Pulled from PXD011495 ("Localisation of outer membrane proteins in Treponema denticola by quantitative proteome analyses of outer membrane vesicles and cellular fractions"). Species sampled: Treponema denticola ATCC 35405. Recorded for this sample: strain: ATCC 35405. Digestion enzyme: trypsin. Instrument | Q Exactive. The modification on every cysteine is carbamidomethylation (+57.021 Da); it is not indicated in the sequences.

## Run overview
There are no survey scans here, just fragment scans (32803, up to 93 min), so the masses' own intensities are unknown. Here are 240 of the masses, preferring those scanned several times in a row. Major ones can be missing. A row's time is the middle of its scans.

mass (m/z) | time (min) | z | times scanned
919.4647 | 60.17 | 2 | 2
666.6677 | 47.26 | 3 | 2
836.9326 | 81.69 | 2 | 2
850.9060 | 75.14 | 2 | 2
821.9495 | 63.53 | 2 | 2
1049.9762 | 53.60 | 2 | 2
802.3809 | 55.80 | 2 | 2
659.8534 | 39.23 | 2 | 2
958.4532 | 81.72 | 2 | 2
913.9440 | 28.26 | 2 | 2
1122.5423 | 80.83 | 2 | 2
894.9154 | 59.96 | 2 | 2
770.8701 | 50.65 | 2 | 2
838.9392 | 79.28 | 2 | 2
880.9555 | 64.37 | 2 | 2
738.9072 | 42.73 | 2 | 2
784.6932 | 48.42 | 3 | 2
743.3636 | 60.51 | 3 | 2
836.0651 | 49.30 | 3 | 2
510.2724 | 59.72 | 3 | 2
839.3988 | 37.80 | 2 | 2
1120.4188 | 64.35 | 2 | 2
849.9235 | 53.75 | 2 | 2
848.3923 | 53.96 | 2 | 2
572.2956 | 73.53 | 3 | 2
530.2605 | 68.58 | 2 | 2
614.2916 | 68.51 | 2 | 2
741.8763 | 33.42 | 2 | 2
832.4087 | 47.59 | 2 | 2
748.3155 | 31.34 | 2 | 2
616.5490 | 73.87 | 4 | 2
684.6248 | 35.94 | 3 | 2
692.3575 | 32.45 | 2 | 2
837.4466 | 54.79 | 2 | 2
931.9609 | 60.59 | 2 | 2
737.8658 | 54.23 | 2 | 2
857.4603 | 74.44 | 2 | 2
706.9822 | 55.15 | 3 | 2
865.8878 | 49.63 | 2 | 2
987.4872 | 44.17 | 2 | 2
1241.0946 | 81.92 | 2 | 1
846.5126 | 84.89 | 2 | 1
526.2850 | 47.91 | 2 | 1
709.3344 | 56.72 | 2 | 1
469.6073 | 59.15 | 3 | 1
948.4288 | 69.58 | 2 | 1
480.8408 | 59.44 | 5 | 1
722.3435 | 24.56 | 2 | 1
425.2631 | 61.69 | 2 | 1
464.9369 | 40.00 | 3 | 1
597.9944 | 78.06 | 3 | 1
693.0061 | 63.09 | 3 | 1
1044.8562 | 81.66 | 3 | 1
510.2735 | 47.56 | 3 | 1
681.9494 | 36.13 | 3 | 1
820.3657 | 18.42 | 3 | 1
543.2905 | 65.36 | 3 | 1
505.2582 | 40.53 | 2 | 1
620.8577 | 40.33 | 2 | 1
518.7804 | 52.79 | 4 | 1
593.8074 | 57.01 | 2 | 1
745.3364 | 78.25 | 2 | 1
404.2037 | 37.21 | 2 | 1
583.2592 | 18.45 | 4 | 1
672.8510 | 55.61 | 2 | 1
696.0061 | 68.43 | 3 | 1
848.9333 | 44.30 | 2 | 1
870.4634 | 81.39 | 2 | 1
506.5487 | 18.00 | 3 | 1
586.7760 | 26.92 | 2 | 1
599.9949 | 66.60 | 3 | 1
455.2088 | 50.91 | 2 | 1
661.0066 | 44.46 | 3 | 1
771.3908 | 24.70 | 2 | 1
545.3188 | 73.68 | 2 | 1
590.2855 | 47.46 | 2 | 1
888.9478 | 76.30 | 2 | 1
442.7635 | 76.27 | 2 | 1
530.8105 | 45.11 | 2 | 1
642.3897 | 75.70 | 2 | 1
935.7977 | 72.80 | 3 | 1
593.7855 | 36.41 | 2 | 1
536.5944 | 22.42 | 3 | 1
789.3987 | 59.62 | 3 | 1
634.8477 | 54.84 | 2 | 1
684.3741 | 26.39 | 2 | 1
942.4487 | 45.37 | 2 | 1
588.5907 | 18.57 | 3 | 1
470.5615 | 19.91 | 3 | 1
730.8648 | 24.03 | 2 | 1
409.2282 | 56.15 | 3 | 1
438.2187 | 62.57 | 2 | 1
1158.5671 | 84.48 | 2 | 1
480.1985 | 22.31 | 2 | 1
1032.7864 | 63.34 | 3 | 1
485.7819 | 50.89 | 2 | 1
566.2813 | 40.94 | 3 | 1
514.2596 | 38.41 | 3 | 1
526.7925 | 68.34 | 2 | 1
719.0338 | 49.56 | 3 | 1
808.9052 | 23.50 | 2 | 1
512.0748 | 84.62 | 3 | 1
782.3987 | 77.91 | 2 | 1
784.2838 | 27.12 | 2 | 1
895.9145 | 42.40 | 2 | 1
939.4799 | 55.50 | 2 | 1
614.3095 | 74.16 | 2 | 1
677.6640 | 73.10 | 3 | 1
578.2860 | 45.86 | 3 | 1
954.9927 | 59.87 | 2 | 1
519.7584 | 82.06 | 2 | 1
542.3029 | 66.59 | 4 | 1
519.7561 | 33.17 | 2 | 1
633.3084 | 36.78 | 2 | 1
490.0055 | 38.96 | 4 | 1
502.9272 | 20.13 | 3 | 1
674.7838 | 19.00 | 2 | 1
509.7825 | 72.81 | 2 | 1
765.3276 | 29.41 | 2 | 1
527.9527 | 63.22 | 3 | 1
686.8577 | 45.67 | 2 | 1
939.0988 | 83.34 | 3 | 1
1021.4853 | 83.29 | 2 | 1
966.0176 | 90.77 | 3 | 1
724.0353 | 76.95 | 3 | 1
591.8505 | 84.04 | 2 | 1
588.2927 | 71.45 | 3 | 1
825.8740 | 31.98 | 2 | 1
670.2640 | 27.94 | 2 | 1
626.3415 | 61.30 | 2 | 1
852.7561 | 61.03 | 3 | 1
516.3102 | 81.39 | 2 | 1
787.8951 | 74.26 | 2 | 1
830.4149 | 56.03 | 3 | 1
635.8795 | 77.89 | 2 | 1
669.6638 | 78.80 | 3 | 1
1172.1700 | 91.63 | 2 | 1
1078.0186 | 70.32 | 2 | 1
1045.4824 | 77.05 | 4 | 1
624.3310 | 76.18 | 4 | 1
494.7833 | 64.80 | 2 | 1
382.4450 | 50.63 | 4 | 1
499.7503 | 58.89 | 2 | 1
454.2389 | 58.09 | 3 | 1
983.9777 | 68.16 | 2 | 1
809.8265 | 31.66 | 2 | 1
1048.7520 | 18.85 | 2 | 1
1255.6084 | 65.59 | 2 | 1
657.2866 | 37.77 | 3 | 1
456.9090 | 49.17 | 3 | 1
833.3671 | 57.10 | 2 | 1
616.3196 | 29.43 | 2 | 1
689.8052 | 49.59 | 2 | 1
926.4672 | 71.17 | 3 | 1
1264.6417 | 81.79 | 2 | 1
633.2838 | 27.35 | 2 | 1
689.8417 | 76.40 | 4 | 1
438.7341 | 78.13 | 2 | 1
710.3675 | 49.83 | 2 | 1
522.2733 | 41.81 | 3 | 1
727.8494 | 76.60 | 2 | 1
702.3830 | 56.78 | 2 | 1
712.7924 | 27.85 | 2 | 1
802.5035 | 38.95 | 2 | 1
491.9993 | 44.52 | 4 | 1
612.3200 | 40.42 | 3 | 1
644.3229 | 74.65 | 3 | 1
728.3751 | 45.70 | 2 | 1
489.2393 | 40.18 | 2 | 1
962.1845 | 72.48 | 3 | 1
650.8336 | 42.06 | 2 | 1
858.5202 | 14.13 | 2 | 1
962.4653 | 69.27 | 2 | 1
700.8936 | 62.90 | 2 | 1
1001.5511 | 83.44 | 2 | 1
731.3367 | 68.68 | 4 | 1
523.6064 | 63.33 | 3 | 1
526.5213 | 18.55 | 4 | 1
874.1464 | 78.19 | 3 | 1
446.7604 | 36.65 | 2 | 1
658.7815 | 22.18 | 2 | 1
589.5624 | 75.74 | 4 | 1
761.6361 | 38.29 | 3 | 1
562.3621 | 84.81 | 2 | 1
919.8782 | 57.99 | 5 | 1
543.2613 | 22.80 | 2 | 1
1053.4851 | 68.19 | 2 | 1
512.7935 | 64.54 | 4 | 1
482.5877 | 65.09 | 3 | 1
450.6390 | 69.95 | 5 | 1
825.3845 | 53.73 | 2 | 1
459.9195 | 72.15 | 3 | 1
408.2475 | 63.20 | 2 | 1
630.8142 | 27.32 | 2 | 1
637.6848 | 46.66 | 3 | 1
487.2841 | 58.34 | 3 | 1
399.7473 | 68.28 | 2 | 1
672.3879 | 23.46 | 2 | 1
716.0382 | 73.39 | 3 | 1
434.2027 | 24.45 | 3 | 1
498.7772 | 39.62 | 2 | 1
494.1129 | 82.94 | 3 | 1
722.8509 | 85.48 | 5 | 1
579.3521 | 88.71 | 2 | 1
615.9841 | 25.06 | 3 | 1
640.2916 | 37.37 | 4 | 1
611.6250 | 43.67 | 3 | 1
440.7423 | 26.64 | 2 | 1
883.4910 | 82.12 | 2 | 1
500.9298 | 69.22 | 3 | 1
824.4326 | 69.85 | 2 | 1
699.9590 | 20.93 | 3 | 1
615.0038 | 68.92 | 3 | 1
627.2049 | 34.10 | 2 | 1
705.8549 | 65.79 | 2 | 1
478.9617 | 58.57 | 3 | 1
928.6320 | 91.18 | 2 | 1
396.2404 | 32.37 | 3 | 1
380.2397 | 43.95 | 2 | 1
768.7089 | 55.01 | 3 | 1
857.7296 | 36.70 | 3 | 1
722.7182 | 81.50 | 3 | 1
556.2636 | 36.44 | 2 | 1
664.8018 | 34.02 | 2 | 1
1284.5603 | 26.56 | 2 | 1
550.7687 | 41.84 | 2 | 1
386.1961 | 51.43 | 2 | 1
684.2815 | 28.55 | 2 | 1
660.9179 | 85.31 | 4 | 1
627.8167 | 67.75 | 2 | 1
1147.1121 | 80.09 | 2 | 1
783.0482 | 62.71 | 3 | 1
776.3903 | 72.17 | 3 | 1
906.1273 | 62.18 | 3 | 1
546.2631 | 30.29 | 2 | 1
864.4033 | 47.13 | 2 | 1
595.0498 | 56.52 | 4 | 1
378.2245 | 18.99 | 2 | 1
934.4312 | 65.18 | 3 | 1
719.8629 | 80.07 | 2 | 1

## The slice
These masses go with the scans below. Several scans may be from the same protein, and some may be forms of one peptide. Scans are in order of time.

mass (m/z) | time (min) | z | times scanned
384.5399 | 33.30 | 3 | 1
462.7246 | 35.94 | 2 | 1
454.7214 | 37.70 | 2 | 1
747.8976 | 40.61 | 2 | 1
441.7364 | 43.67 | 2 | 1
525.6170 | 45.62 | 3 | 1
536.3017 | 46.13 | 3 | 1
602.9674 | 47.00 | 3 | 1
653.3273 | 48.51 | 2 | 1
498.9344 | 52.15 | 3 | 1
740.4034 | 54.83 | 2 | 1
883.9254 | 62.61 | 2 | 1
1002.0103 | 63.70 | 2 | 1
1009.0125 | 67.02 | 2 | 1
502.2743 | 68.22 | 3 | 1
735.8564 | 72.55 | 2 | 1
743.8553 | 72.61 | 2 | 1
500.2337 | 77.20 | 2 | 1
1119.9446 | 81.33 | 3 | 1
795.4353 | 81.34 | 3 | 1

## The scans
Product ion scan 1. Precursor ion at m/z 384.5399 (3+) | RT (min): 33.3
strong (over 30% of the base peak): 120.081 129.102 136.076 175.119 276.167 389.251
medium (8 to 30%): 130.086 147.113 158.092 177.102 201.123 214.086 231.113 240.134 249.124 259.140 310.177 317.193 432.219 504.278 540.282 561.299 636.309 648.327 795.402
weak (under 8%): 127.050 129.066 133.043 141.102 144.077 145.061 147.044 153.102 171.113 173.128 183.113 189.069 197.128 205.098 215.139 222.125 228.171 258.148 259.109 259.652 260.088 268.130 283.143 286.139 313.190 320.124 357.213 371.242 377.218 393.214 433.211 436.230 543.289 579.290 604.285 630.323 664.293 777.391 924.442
Interpreted peaks:
y1 175.119
y2 276.167
y3 389.251
y5 561.299
y7 795.402
y8 924.442
b2 228.171
b3 357.213
b4 504.278
y1-NH3 158.092
y2-NH3 259.140
y3-H2O 371.242
y5-H2O 543.289
y7-H2O 777.391
b6-H2O 630.323
int. SG-H2O 127.050
int. SG 145.061
int. LT-H2O 197.128
int. LT 215.139
int. SGD 260.088
int. GDL 286.139
imm(F) 120.081
Rank 1: VKEFSGDLTR, near certain

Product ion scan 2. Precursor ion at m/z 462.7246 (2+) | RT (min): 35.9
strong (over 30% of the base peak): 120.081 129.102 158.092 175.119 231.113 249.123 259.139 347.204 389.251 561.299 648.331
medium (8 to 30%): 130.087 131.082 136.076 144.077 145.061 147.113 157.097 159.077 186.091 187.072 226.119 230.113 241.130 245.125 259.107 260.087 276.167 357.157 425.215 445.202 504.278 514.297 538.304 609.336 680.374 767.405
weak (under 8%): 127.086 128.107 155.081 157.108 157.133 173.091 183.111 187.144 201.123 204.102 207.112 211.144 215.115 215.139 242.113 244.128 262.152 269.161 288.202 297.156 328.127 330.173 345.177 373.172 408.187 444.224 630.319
Relative to scan 1, the neutral mass is about 227.16 Da lighter. Shared peaks include that scan's y1, y2, y3 and y5.
Interpreted peaks:
y1 175.119
y2 276.167
y3 389.251
y4 504.278
y5 561.299
y6 648.331
y1-H2O 157.108
y1-NH3 158.092
y2-NH3 259.139
y4-NH3++ 244.128
y6-H2O 630.319
b2-H2O 259.107
a2 249.123
int. SG 145.061
int. LT-CO 187.144
int. LT 215.139
int. SGD 260.087
int. SGDL 373.172
imm(F) 120.081
Rank 1: EFSGDLTR, near certain

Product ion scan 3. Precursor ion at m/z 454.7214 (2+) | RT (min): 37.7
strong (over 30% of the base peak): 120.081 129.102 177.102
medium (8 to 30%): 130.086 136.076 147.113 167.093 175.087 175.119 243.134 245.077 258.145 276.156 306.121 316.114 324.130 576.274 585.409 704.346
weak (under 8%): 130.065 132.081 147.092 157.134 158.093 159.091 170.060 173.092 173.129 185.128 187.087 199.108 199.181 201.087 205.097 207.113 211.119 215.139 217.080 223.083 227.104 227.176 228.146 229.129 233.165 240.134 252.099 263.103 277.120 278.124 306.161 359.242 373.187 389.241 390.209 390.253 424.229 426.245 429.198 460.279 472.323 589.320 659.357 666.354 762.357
Interpreted peaks:
y1 147.113
y2 276.156
y3 389.241
y4 460.279
y5 589.320
y6 704.346
b2 205.097
y1-H2O 129.102
y1-NH3 130.086
y2-H2O 258.145
b2-H2O 187.087
a2 177.102
int. AI-CO 157.134
int. EA-CO 173.092
int. AI 185.128
int. EA 201.087
int. IE-CO 215.139
int. DE-CO 217.080
int. IE 243.134
int. DE 245.077
int. FD 263.103
int. DEA 316.114
int. DEAI 429.198
imm(F) 120.081
Rank 1: GFDEAIEK, near certain

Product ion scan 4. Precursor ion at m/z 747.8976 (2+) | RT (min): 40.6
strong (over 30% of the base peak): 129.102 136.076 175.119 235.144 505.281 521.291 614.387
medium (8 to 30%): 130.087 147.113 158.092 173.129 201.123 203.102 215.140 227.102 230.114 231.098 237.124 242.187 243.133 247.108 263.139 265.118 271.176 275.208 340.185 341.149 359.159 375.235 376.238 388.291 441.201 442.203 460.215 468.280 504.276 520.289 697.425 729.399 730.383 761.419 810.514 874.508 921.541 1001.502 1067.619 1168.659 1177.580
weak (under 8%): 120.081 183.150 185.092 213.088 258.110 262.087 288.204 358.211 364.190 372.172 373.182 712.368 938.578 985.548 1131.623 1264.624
Interpreted peaks:
y1 147.113
y2 275.208
y3 388.291
y5 614.387
y6 761.419
y7 874.508
b2 263.139
b3 364.190
y1-H2O 129.102
y1-NH3 130.087
y6-CH4SO 697.425
y8-NH3 985.548
y10-CH4SO 1168.659
a2 235.144
int. PEL 340.185
int. PELK 468.280
imm(Y) 136.076
Rank 1: VYTEQIM[+15.9949]PELKK, near certain

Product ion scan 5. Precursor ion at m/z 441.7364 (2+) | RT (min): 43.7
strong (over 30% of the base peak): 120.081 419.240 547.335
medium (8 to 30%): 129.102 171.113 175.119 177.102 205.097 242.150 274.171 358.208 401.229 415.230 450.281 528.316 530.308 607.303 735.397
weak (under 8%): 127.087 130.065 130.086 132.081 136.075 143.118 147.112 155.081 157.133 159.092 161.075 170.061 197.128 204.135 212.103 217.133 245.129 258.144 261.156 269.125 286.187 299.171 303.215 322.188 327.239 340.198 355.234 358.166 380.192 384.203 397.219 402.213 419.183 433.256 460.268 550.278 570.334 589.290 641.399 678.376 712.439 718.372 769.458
Interpreted peaks:
y1 147.112
y2 303.215
y3 450.281
y4 547.335
y4++ 274.171
y5 678.376
y6 735.397
b2 205.097
y1-H2O 129.102
y1-NH3 130.086
y2-NH3 286.187
y3-NH3 433.256
y4-NH3 530.308
y6-NH3 718.372
a2 177.102
int. PF-CO 217.133
int. PF 245.129
int. PFR 401.229
imm(F) 120.081
Rank 1: FGMPFRK, near certain
Likely interfering peptide: IGALIGPGGK [z=2] - b2 171.113, y2 204.135, b3 242.150, y3 261.156, b4 355.234, y4 358.208, y5 415.230, y6 528.316, y7 641.399, y8 712.439, y9 769.458

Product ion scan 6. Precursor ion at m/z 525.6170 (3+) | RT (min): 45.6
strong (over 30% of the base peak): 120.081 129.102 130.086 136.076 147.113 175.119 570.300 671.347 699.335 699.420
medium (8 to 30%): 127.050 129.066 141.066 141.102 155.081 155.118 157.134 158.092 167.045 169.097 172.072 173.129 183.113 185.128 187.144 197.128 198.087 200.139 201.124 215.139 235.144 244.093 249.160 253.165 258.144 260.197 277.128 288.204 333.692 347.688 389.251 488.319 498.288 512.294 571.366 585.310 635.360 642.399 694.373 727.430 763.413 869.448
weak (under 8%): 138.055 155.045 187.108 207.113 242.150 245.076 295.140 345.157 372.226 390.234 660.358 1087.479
Interpreted peaks:
y1 175.119
y2 288.204
y3 389.251
y4 488.319
y5 635.360
y7 763.413
b5 570.300
b8 869.448
y1-NH3 158.092
y3-NH3 372.226
y7-CH4SO 699.420
b2-NH3 253.165
int. IGA 242.150
Rank 1: LREGNEIGAM[+15.9949]VTLR, near certain

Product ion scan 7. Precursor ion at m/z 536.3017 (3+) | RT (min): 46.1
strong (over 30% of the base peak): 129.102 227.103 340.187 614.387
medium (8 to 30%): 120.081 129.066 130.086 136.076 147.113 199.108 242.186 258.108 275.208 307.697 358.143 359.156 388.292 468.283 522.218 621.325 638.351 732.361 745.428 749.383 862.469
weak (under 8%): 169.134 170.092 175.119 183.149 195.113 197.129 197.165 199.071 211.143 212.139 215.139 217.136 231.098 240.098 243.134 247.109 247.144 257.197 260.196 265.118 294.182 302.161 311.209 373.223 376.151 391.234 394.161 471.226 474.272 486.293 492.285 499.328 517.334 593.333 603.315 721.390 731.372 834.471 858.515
Compared with scan 4, the neutral mass is about 112.10 Da heavier. Shared peaks include that scan's y1, y2, y3 and y5.
Interpreted peaks:
y1 147.113
y2 275.208
y3 388.292
y4 517.334
y5 614.387
y5++ 307.697
y6 745.428
y7 858.515
b3 391.234
b4 492.285
b5 621.325
b6 749.383
b7 862.469
y1-H2O 129.102
y1-NH3 130.086
y2-H2O 257.197
y4-H2O 499.328
b2-NH3 211.143
b4-H2O 474.272
b5-H2O 603.315
b5-H2O++ 302.161
b6-H2O 731.372
b6-NH3 732.361
a5 593.333
a6 721.390
a7 834.471
int. PE-CO 199.108
int. EL-CO 215.139
int. PE 227.103
int. TE 231.098
int. EQ-H2O 240.098
int. LK 242.186
int. EL 243.134
int. YT-H2O 247.109
int. EQ 258.108
int. YT 265.118
int. PEL 340.187
int. MPE 358.143
int. TEQ 359.156
int. YTE-H2O 376.151
int. YTE 394.161
int. PELK 468.283
int. IMPE 471.226
int. YTEQ 522.218
imm(Y) 136.076
Rank 1: KVYTEQIMPELKK, near certain

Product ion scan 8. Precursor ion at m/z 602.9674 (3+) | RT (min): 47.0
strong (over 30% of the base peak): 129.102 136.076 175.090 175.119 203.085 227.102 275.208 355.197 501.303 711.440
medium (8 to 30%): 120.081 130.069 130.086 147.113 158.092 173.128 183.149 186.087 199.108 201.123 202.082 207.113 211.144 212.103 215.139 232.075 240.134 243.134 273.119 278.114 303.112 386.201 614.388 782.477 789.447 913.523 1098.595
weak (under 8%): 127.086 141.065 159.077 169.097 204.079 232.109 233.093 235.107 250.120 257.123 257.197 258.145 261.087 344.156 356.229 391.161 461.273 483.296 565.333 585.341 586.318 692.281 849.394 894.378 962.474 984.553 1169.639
Interpreted peaks:
y1 147.113
y2 275.208
y4 501.303
y5 614.388
y6 711.440
y7 782.477
y8 913.523
y9 984.553
y10 1098.595
y11 1169.639
b2 203.085
b9 894.378
y1-H2O 129.102
y1-NH3 130.086
y2-H2O 257.197
y4-H2O 483.296
a2 175.090
int. SA-H2O 141.065
int. AN-CO 158.092
int. SA 159.077
int. AP 169.097
int. PL-CO 183.149
int. AN 186.087
int. PE-CO 199.108
int. NS 202.082
int. AY-CO 207.113
int. PL 211.144
int. PE 227.102
int. AY 235.107
int. EK-H2O 240.134
int. YN-CO 250.120
int. AAN 257.123
int. EK 258.145
int. NSA 273.119
int. YN 278.114
int. NSAA 344.156
int. PEK 355.197
int. PLPEK 565.333
imm(Y) 136.076
Rank 1: MAYNSAANAMAPLPEKK, near certain

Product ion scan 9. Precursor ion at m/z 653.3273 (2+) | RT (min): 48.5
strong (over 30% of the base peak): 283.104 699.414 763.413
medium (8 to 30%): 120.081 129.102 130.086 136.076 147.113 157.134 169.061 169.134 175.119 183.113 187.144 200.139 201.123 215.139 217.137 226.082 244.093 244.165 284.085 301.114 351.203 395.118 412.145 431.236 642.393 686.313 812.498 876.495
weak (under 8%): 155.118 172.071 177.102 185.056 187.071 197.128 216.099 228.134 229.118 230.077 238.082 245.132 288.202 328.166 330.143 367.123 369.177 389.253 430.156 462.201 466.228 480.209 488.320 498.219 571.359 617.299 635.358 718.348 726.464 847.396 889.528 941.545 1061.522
Relative to scan 6, the neutral mass is about 269.19 Da lighter. Shared peaks include scan 6's y1, y2, y3, y4, y5 and y7. Moved by the same mass: scan 6's b5 to 301.114 (b3 here).
Interpreted peaks:
y1 175.119
y2 288.202
y3 389.253
y4 488.320
y5 635.358
y7 763.413
y8 876.495
b2 187.071
b3 301.114
b4 430.156
y5-CH4SO 571.359
y6-CH4SO 642.393
y7-CH4SO 699.414
y8-CH4SO 812.498
y9-CH4SO 941.545
b2-H2O 169.061
b3-H2O 283.104
b3-NH3 284.085
b4-H2O 412.145
Rank 1: EGNEIGAM[+15.9949]VTLR, near certain

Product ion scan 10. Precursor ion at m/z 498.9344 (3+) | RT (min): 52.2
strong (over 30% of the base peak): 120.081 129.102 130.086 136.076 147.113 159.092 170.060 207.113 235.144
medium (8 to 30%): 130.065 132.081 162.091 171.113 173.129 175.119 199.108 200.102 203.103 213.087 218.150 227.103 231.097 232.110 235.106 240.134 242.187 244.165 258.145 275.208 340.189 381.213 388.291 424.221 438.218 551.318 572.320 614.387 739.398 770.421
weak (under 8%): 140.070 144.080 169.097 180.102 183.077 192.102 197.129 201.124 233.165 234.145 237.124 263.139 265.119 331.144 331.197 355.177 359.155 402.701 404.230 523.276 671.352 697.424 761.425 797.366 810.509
The same neutral mass as scan 4, in a different charge state, but 12 min later. The peaks in common include scan 4's b2, y1, y2, y3, y5 and y6.
Interpreted peaks:
y1 147.113
y2 275.208
y3 388.291
y5 614.387
y6 761.425
y6++ 381.213
b2 263.139
y1-H2O 129.102
y1-NH3 130.086
y6-CH4SO 697.424
y7-CH4SO 810.509
a2 235.144
int. PEL 340.189
int. TEQ 359.155
imm(Y) 136.076
Rank 1: VYTEQIM[+15.9949]PELKK, near certain

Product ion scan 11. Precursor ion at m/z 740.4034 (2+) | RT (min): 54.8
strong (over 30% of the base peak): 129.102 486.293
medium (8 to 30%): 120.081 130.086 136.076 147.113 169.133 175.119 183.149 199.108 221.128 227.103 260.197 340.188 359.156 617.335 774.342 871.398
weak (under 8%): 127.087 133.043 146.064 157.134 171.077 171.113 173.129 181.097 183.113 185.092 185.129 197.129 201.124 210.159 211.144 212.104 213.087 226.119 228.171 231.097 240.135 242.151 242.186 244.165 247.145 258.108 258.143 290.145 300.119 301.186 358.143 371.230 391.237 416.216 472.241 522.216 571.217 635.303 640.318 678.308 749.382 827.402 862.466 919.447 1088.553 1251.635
Interpreted peaks:
y1 147.113
y2 260.197
y4 486.293
y5 617.335
y10 1251.635
b2 228.171
b3 391.237
b6 749.382
b7 862.466
y1-H2O 129.102
y1-NH3 130.086
y2-H2O 242.186
y3-H2O 371.230
b2-H2O 210.159
b2-NH3 211.144
int. PEL 340.188
int. MPE 358.143
int. TEQ 359.156
int. TEQI 472.241
int. YTEQ 522.216
imm(Y) 136.076
Rank 1: KVYTEQIMPELK via the M+1 peak, near certain

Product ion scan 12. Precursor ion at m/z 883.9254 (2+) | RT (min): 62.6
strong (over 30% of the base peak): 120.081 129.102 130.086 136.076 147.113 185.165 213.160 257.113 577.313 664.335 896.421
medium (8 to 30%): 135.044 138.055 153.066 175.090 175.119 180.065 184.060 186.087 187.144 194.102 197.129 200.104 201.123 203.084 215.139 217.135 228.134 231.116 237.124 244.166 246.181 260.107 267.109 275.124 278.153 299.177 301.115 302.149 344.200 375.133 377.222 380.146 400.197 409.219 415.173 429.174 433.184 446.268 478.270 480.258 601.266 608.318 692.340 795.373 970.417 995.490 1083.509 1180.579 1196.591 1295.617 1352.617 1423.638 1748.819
Interpreted peaks:
y1 147.113
y2 278.153
y3 377.222
y4 478.270
y6 664.335
y7 795.373
y8 896.421
y9 995.490
y11 1180.579
y13 1352.617
b2 213.160
b3 344.200
y1-H2O 129.102
y1-NH3 130.086
a2 185.165
int. MAG 260.107
int. DGQ 301.115
int. MAGD 375.133
Rank 1: IVMAGDGQVTMGETVMK, near certain

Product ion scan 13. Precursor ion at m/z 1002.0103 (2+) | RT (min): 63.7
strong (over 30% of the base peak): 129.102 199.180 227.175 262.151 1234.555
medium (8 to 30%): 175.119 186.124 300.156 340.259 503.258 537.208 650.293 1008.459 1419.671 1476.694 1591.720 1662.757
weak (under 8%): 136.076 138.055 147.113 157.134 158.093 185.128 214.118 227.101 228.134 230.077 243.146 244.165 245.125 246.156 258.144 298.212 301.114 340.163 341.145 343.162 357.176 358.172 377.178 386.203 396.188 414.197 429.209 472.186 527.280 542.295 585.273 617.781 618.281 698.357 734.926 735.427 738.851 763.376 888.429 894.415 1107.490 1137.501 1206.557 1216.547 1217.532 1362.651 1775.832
Interpreted peaks:
y1 175.119
y2 262.151
y3 377.178
y4 537.208
y5 650.293
y6 763.376
y7 894.415
y8 1008.459
y9 1137.501
y10 1234.555
y10++ 617.781
y11 1362.651
y12 1419.671
y13 1476.694
y13++ 738.851
y14 1591.720
y15 1662.757
y16 1775.832
y16++ 888.429
b2 227.175
b3 340.259
y1-NH3 158.093
y2-NH3 245.125
y10-H2O 1216.547
y10-NH3 1217.532
a2 199.180
int. LA-CO 157.134
int. LA 185.128
int. GK 186.124
int. PE 227.101
int. DGG 230.077
int. GGK 243.146
int. ILA 298.212
int. LAD 300.156
int. ADGG 301.114
int. PEN 341.145
int. LADG 357.176
int. DGGK 358.172
int. PENM 472.186
int. PENMI 585.273
int. PENMII 698.357
y10++ 13C 618.281
Rank 1: LILADGGKPENMIICDSR via the M+1 peak, very likely

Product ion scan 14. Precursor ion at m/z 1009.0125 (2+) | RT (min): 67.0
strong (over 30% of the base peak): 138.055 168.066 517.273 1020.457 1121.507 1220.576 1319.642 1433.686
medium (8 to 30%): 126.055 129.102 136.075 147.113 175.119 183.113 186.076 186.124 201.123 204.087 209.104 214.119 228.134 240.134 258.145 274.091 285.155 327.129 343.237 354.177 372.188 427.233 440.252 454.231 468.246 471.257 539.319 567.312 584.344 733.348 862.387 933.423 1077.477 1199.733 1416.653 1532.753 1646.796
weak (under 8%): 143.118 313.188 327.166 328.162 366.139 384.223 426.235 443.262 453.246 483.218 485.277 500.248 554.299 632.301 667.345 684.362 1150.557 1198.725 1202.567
Interpreted peaks:
y1 175.119
y4 517.273
y5 632.301
y6 733.348
y7 862.387
y8 933.423
y9 1020.457
y10 1121.507
y11 1220.576
y12 1319.642
y13 1433.686
y14 1532.753
y15 1646.796
b2 201.123
b3 258.145
b5 485.277
b6 584.344
y3-NH3 372.188
y4-NH3 500.248
y11-H2O 1202.567
y13-NH3 1416.653
b2-H2O 183.113
b3-H2O 240.134
b5-NH3 468.246
b6-NH3 567.312
int. NV-CO 186.124
int. NV 214.119
int. LN 228.134
int. GLN 285.155
int. VNV 313.188
int. NVN 328.162
int. GLNV 384.223
int. NVNV 427.233
Rank 1: ISGLNVNVVTSAETDQE[+14.0157]AR, very likely

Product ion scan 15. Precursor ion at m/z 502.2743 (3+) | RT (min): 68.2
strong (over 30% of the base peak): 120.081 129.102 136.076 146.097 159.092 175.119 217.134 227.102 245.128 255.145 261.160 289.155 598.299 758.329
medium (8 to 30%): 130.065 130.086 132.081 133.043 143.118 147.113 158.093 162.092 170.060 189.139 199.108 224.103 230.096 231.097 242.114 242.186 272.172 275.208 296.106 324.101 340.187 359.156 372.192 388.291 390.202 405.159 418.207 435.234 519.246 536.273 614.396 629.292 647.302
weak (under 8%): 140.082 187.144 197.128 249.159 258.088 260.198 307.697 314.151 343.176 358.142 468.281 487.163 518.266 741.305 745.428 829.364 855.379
Against scan 10, the neutral mass is about 10.02 Da heavier. The peaks in common include that scan's y1, y2 and y3.
Interpreted peaks:
y1 147.113
y2 275.208
y3 388.291
y5++ 307.697
y6 745.428
b2 289.155
b3 390.202
b4 519.246
b5 647.302
y1-H2O 129.102
y1-NH3 130.086
b3-H2O 372.192
b5-H2O 629.292
a2 261.160
int. PEL 340.187
int. MPE 358.142
int. TEQ 359.156
int. PELK 468.281
imm(Y) 136.076
Rank 1: [+26.0157]-VYTEQIMPELKK, very likely

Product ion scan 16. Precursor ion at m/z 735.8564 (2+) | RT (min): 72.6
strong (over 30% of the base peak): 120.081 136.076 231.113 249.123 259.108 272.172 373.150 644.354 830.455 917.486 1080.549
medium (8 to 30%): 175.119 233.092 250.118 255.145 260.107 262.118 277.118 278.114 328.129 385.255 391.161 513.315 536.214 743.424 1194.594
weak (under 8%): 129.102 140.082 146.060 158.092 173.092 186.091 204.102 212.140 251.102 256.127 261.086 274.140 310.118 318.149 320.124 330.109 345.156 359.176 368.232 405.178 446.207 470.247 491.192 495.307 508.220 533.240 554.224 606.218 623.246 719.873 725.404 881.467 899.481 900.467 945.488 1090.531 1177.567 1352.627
Interpreted peaks:
y1 175.119
y2 272.172
y3 385.255
y4 513.315
y5 644.354
y6 743.424
y7 830.455
y8 917.486
y9 1080.549
y10 1194.594
b2 277.118
b3 391.161
b4 554.224
y1-NH3 158.092
y2-NH3 255.145
y3-NH3 368.232
y8-H2O 899.481
y8-NH3 900.467
y10-NH3 1177.567
b2-H2O 259.108
b3-H2O 373.150
b4-H2O 536.214
b5-H2O 623.246
a2 249.123
int. YS-H2O 233.092
int. NY-CO 250.118
int. YS 251.102
int. SSV-H2O 256.127
int. MQ 260.107
int. FN 262.118
int. SSV 274.140
int. NY 278.114
int. SVM 318.149
int. VMQ 359.176
int. SSVM 405.178
int. SVMQ 446.207
imm(F) 120.081
imm(Y) 136.076
Rank 1: EFNYSSVMQIPR, near certain

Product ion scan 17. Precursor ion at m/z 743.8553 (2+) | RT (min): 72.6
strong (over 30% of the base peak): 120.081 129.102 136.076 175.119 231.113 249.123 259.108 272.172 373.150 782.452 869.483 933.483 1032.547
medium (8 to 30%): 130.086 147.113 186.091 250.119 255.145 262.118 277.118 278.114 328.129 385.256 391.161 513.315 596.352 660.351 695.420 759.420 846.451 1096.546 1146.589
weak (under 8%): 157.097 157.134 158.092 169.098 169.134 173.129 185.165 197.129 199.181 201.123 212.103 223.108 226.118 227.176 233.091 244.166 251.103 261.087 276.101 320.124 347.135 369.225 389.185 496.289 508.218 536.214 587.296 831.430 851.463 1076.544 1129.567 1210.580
Against scan 16, the neutral mass is about 16.00 Da heavier. The peaks in common include that scan's b2, b3, y1, y2, y3 and y4. Moved by the same mass: that scan's y5 to 660.351, y6 to 759.420, y7 to 846.451, y8 to 933.483, y9 to 1096.546.
Interpreted peaks:
y1 175.119
y2 272.172
y3 385.256
y4 513.315
y5 660.351
y6 759.420
y7 846.451
y8 933.483
y9 1096.546
y10 1210.580
b2 277.118
b3 391.161
y1-NH3 158.092
y2-NH3 255.145
y4-NH3 496.289
y5-CH4SO 596.352
y6-CH4SO 695.420
y7-CH4SO 782.452
y8-CH4SO 869.483
y9-CH4SO 1032.547
y10-CH4SO 1146.589
b2-H2O 259.108
b3-H2O 373.150
b4-H2O 536.214
a2 249.123
int. YS-CO 223.108
int. YS-H2O 233.091
int. NY-CO 250.119
int. YS 251.103
int. FN 262.118
int. M[+15.9949]Q 276.101
int. NY 278.114
int. M[+15.9949]QI 389.185
imm(F) 120.081
imm(Y) 136.076
Rank 1: EFNYSSVM[+15.9949]QIPR, near certain

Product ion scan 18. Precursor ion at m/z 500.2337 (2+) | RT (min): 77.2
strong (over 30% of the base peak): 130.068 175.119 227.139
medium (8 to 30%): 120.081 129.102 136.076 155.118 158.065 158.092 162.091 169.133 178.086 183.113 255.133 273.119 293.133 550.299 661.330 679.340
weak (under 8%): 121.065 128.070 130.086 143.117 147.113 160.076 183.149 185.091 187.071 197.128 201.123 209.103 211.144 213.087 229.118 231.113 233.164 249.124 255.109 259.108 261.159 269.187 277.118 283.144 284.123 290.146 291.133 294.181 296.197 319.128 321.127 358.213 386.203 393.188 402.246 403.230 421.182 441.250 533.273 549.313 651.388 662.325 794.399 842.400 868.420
Interpreted peaks:
y1 175.119
y2 290.146
y3 403.230
y4 550.299
y5 679.340
y6 842.400
b1 158.065
b2 321.127
y1-NH3 158.092
y2-NH3 273.119
y3-NH3 386.203
y4-NH3 533.273
y5-H2O 661.330
a1 130.068
a2 293.133
int. LD-CO 201.123
int. LD 229.118
int. FL-CO 233.164
int. EF-CO 249.124
int. EF-H2O 259.108
int. FL 261.159
int. EF 277.118
imm(F) 120.081
imm(Y) 136.076
Rank 1: [+26.0157]-MYEFLDR, very likely

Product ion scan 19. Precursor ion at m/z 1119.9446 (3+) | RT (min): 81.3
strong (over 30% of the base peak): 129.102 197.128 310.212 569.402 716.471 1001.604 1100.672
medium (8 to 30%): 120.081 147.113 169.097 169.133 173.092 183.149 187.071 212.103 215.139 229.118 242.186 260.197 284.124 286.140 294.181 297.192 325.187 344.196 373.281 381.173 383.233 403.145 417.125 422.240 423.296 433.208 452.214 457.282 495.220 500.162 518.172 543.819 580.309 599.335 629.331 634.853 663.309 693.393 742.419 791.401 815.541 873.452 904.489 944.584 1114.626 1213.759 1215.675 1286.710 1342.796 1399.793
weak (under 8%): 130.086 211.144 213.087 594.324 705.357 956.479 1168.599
Interpreted peaks:
y1 147.113
y2 260.197
y3 373.281
y5 569.402
y6 716.471
y7 815.541
y8 944.584
y9 1001.604
y10 1100.672
y11 1213.759
y12 1342.796
b2 242.186
b7 693.393
b9 904.489
b11 1114.626
b12 1215.675
b13 1286.710
b14 1399.793
y1-H2O 129.102
y1-NH3 130.086
b4-NH3++ 197.128
b12-H2O++ 599.335
b13-H2O++ 634.853
b15-NH3++ 742.419
int. PA 169.097
int. TA 173.092
int. PI-CO 183.149
int. DA 187.071
int. PI 211.144
int. PN 212.103
int. PD 213.087
int. IT 215.139
int. VE 229.118
int. APD 284.124
int. VGE 286.140
int. KPA 297.192
int. PVI 310.212
int. NPI 325.187
int. VFP 344.196
int. TGED 403.145
int. GEDD 417.125
int. PNPI 422.240
int. PVIL 423.296
int. GEVF 433.208
int. PAPDA 452.214
int. FPVI 457.282
int. PDAPN 495.220
int. PNPITA 594.324
imm(F) 120.081
Rank 1: IKPAPDAPNPITALTGEDDVELVGEVFPVILK, near certain

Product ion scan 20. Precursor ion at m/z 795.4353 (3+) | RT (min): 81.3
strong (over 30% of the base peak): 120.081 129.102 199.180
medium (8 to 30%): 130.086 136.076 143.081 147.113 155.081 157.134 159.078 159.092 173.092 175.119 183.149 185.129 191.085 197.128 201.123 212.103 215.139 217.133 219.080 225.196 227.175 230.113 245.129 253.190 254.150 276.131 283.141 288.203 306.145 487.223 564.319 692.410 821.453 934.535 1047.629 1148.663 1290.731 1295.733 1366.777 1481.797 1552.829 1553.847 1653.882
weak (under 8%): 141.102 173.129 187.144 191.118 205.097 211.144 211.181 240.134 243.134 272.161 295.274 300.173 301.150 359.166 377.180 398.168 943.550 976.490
Interpreted peaks:
y1 175.119
y2 288.203
y4 564.319
y5 692.410
y6 821.453
y7 934.535
y8 1047.629
y9 1148.663
y10 1295.733
y11 1366.777
y12 1481.797
y13 1552.829
y14 1653.882
b2 227.175
a2 199.180
int. AT-H2O 155.081
int. AT 173.092
int. IT-CO 187.144
int. IT-H2O 197.128
int. GF 205.097
int. GAT-H2O 212.103
int. IT 215.139
int. GAT 230.113
int. LE 243.134
int. ITG-H2O 254.150
int. ITG 272.161
int. AGAT 301.150
int. TGF 306.145
int. TGFA 377.180
imm(F) 120.081
Rank 1: IITGFAGATADAFTLLEKFEIR, near certain

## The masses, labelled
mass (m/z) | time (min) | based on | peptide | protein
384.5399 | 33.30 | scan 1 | VKEFSGDLTR | hslV
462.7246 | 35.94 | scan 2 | EFSGDLTR | hslV
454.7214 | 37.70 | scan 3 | GFDEAIEK | Lipoprotein, putative (Q73NY0)
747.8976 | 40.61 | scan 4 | VYTEQIM[+15.9949]PELKK | rplE
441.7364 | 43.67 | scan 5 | FGMPFRK | rplE
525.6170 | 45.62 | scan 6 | LREGNEIGAM[+15.9949]VTLR | rplE
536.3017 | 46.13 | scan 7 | KVYTEQIMPELKK | rplE
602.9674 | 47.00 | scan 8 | MAYNSAANAMAPLPEKK | Lipoprotein, putative (Q73NY0)
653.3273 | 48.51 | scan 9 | EGNEIGAM[+15.9949]VTLR | rplE
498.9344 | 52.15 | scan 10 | VYTEQIM[+15.9949]PELKK | rplE
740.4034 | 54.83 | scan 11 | KVYTEQIMPELK via the M+1 peak | rplE
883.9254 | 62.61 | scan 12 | IVMAGDGQVTMGETVMK | hslV
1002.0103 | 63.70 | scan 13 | LILADGGKPENMIICDSR via the M+1 peak | Malate dehydrogenase (Q73JN6)
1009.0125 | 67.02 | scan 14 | ISGLNVNVVTSAETDQE[+14.0157]AR | rplE
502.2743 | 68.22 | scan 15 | [+26.0157]-VYTEQIMPELKK | rplE
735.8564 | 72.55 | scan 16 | EFNYSSVMQIPR | rplE
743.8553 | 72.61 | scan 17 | EFNYSSVM[+15.9949]QIPR | rplE
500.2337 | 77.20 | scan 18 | [+26.0157]-MYEFLDR | rplE
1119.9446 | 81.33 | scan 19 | IKPAPDAPNPITALTGEDDVELVGEVFPVILK | Lipoprotein, putative (Q73NY0)
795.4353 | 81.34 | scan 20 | IITGFAGATADAFTLLEKFEIR | hslV

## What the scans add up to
- Scans 1, 2, 12 and 20: 4 peptides of ATP-dependent protease subunit HslV (hslV, P61478). These scans cover residues 19-35 and 49-80 of its 178 residues.
- Scans 3, 8 and 19: 3 peptides of Lipoprotein, putative (TDE_1021, Q73NY0). These scans cover residues 25-73 and 278-285 of its 324 residues.
- Scans 4, 5, 6, 7, 9, 10, 11, 14, 15, 16, 17 and 18: 9 peptides of Large ribosomal subunit protein uL5 (rplE, Q73PM0). These scans cover residues 10-34, 83-96, 100-106, 153-171 and 177-183 of its 183 residues.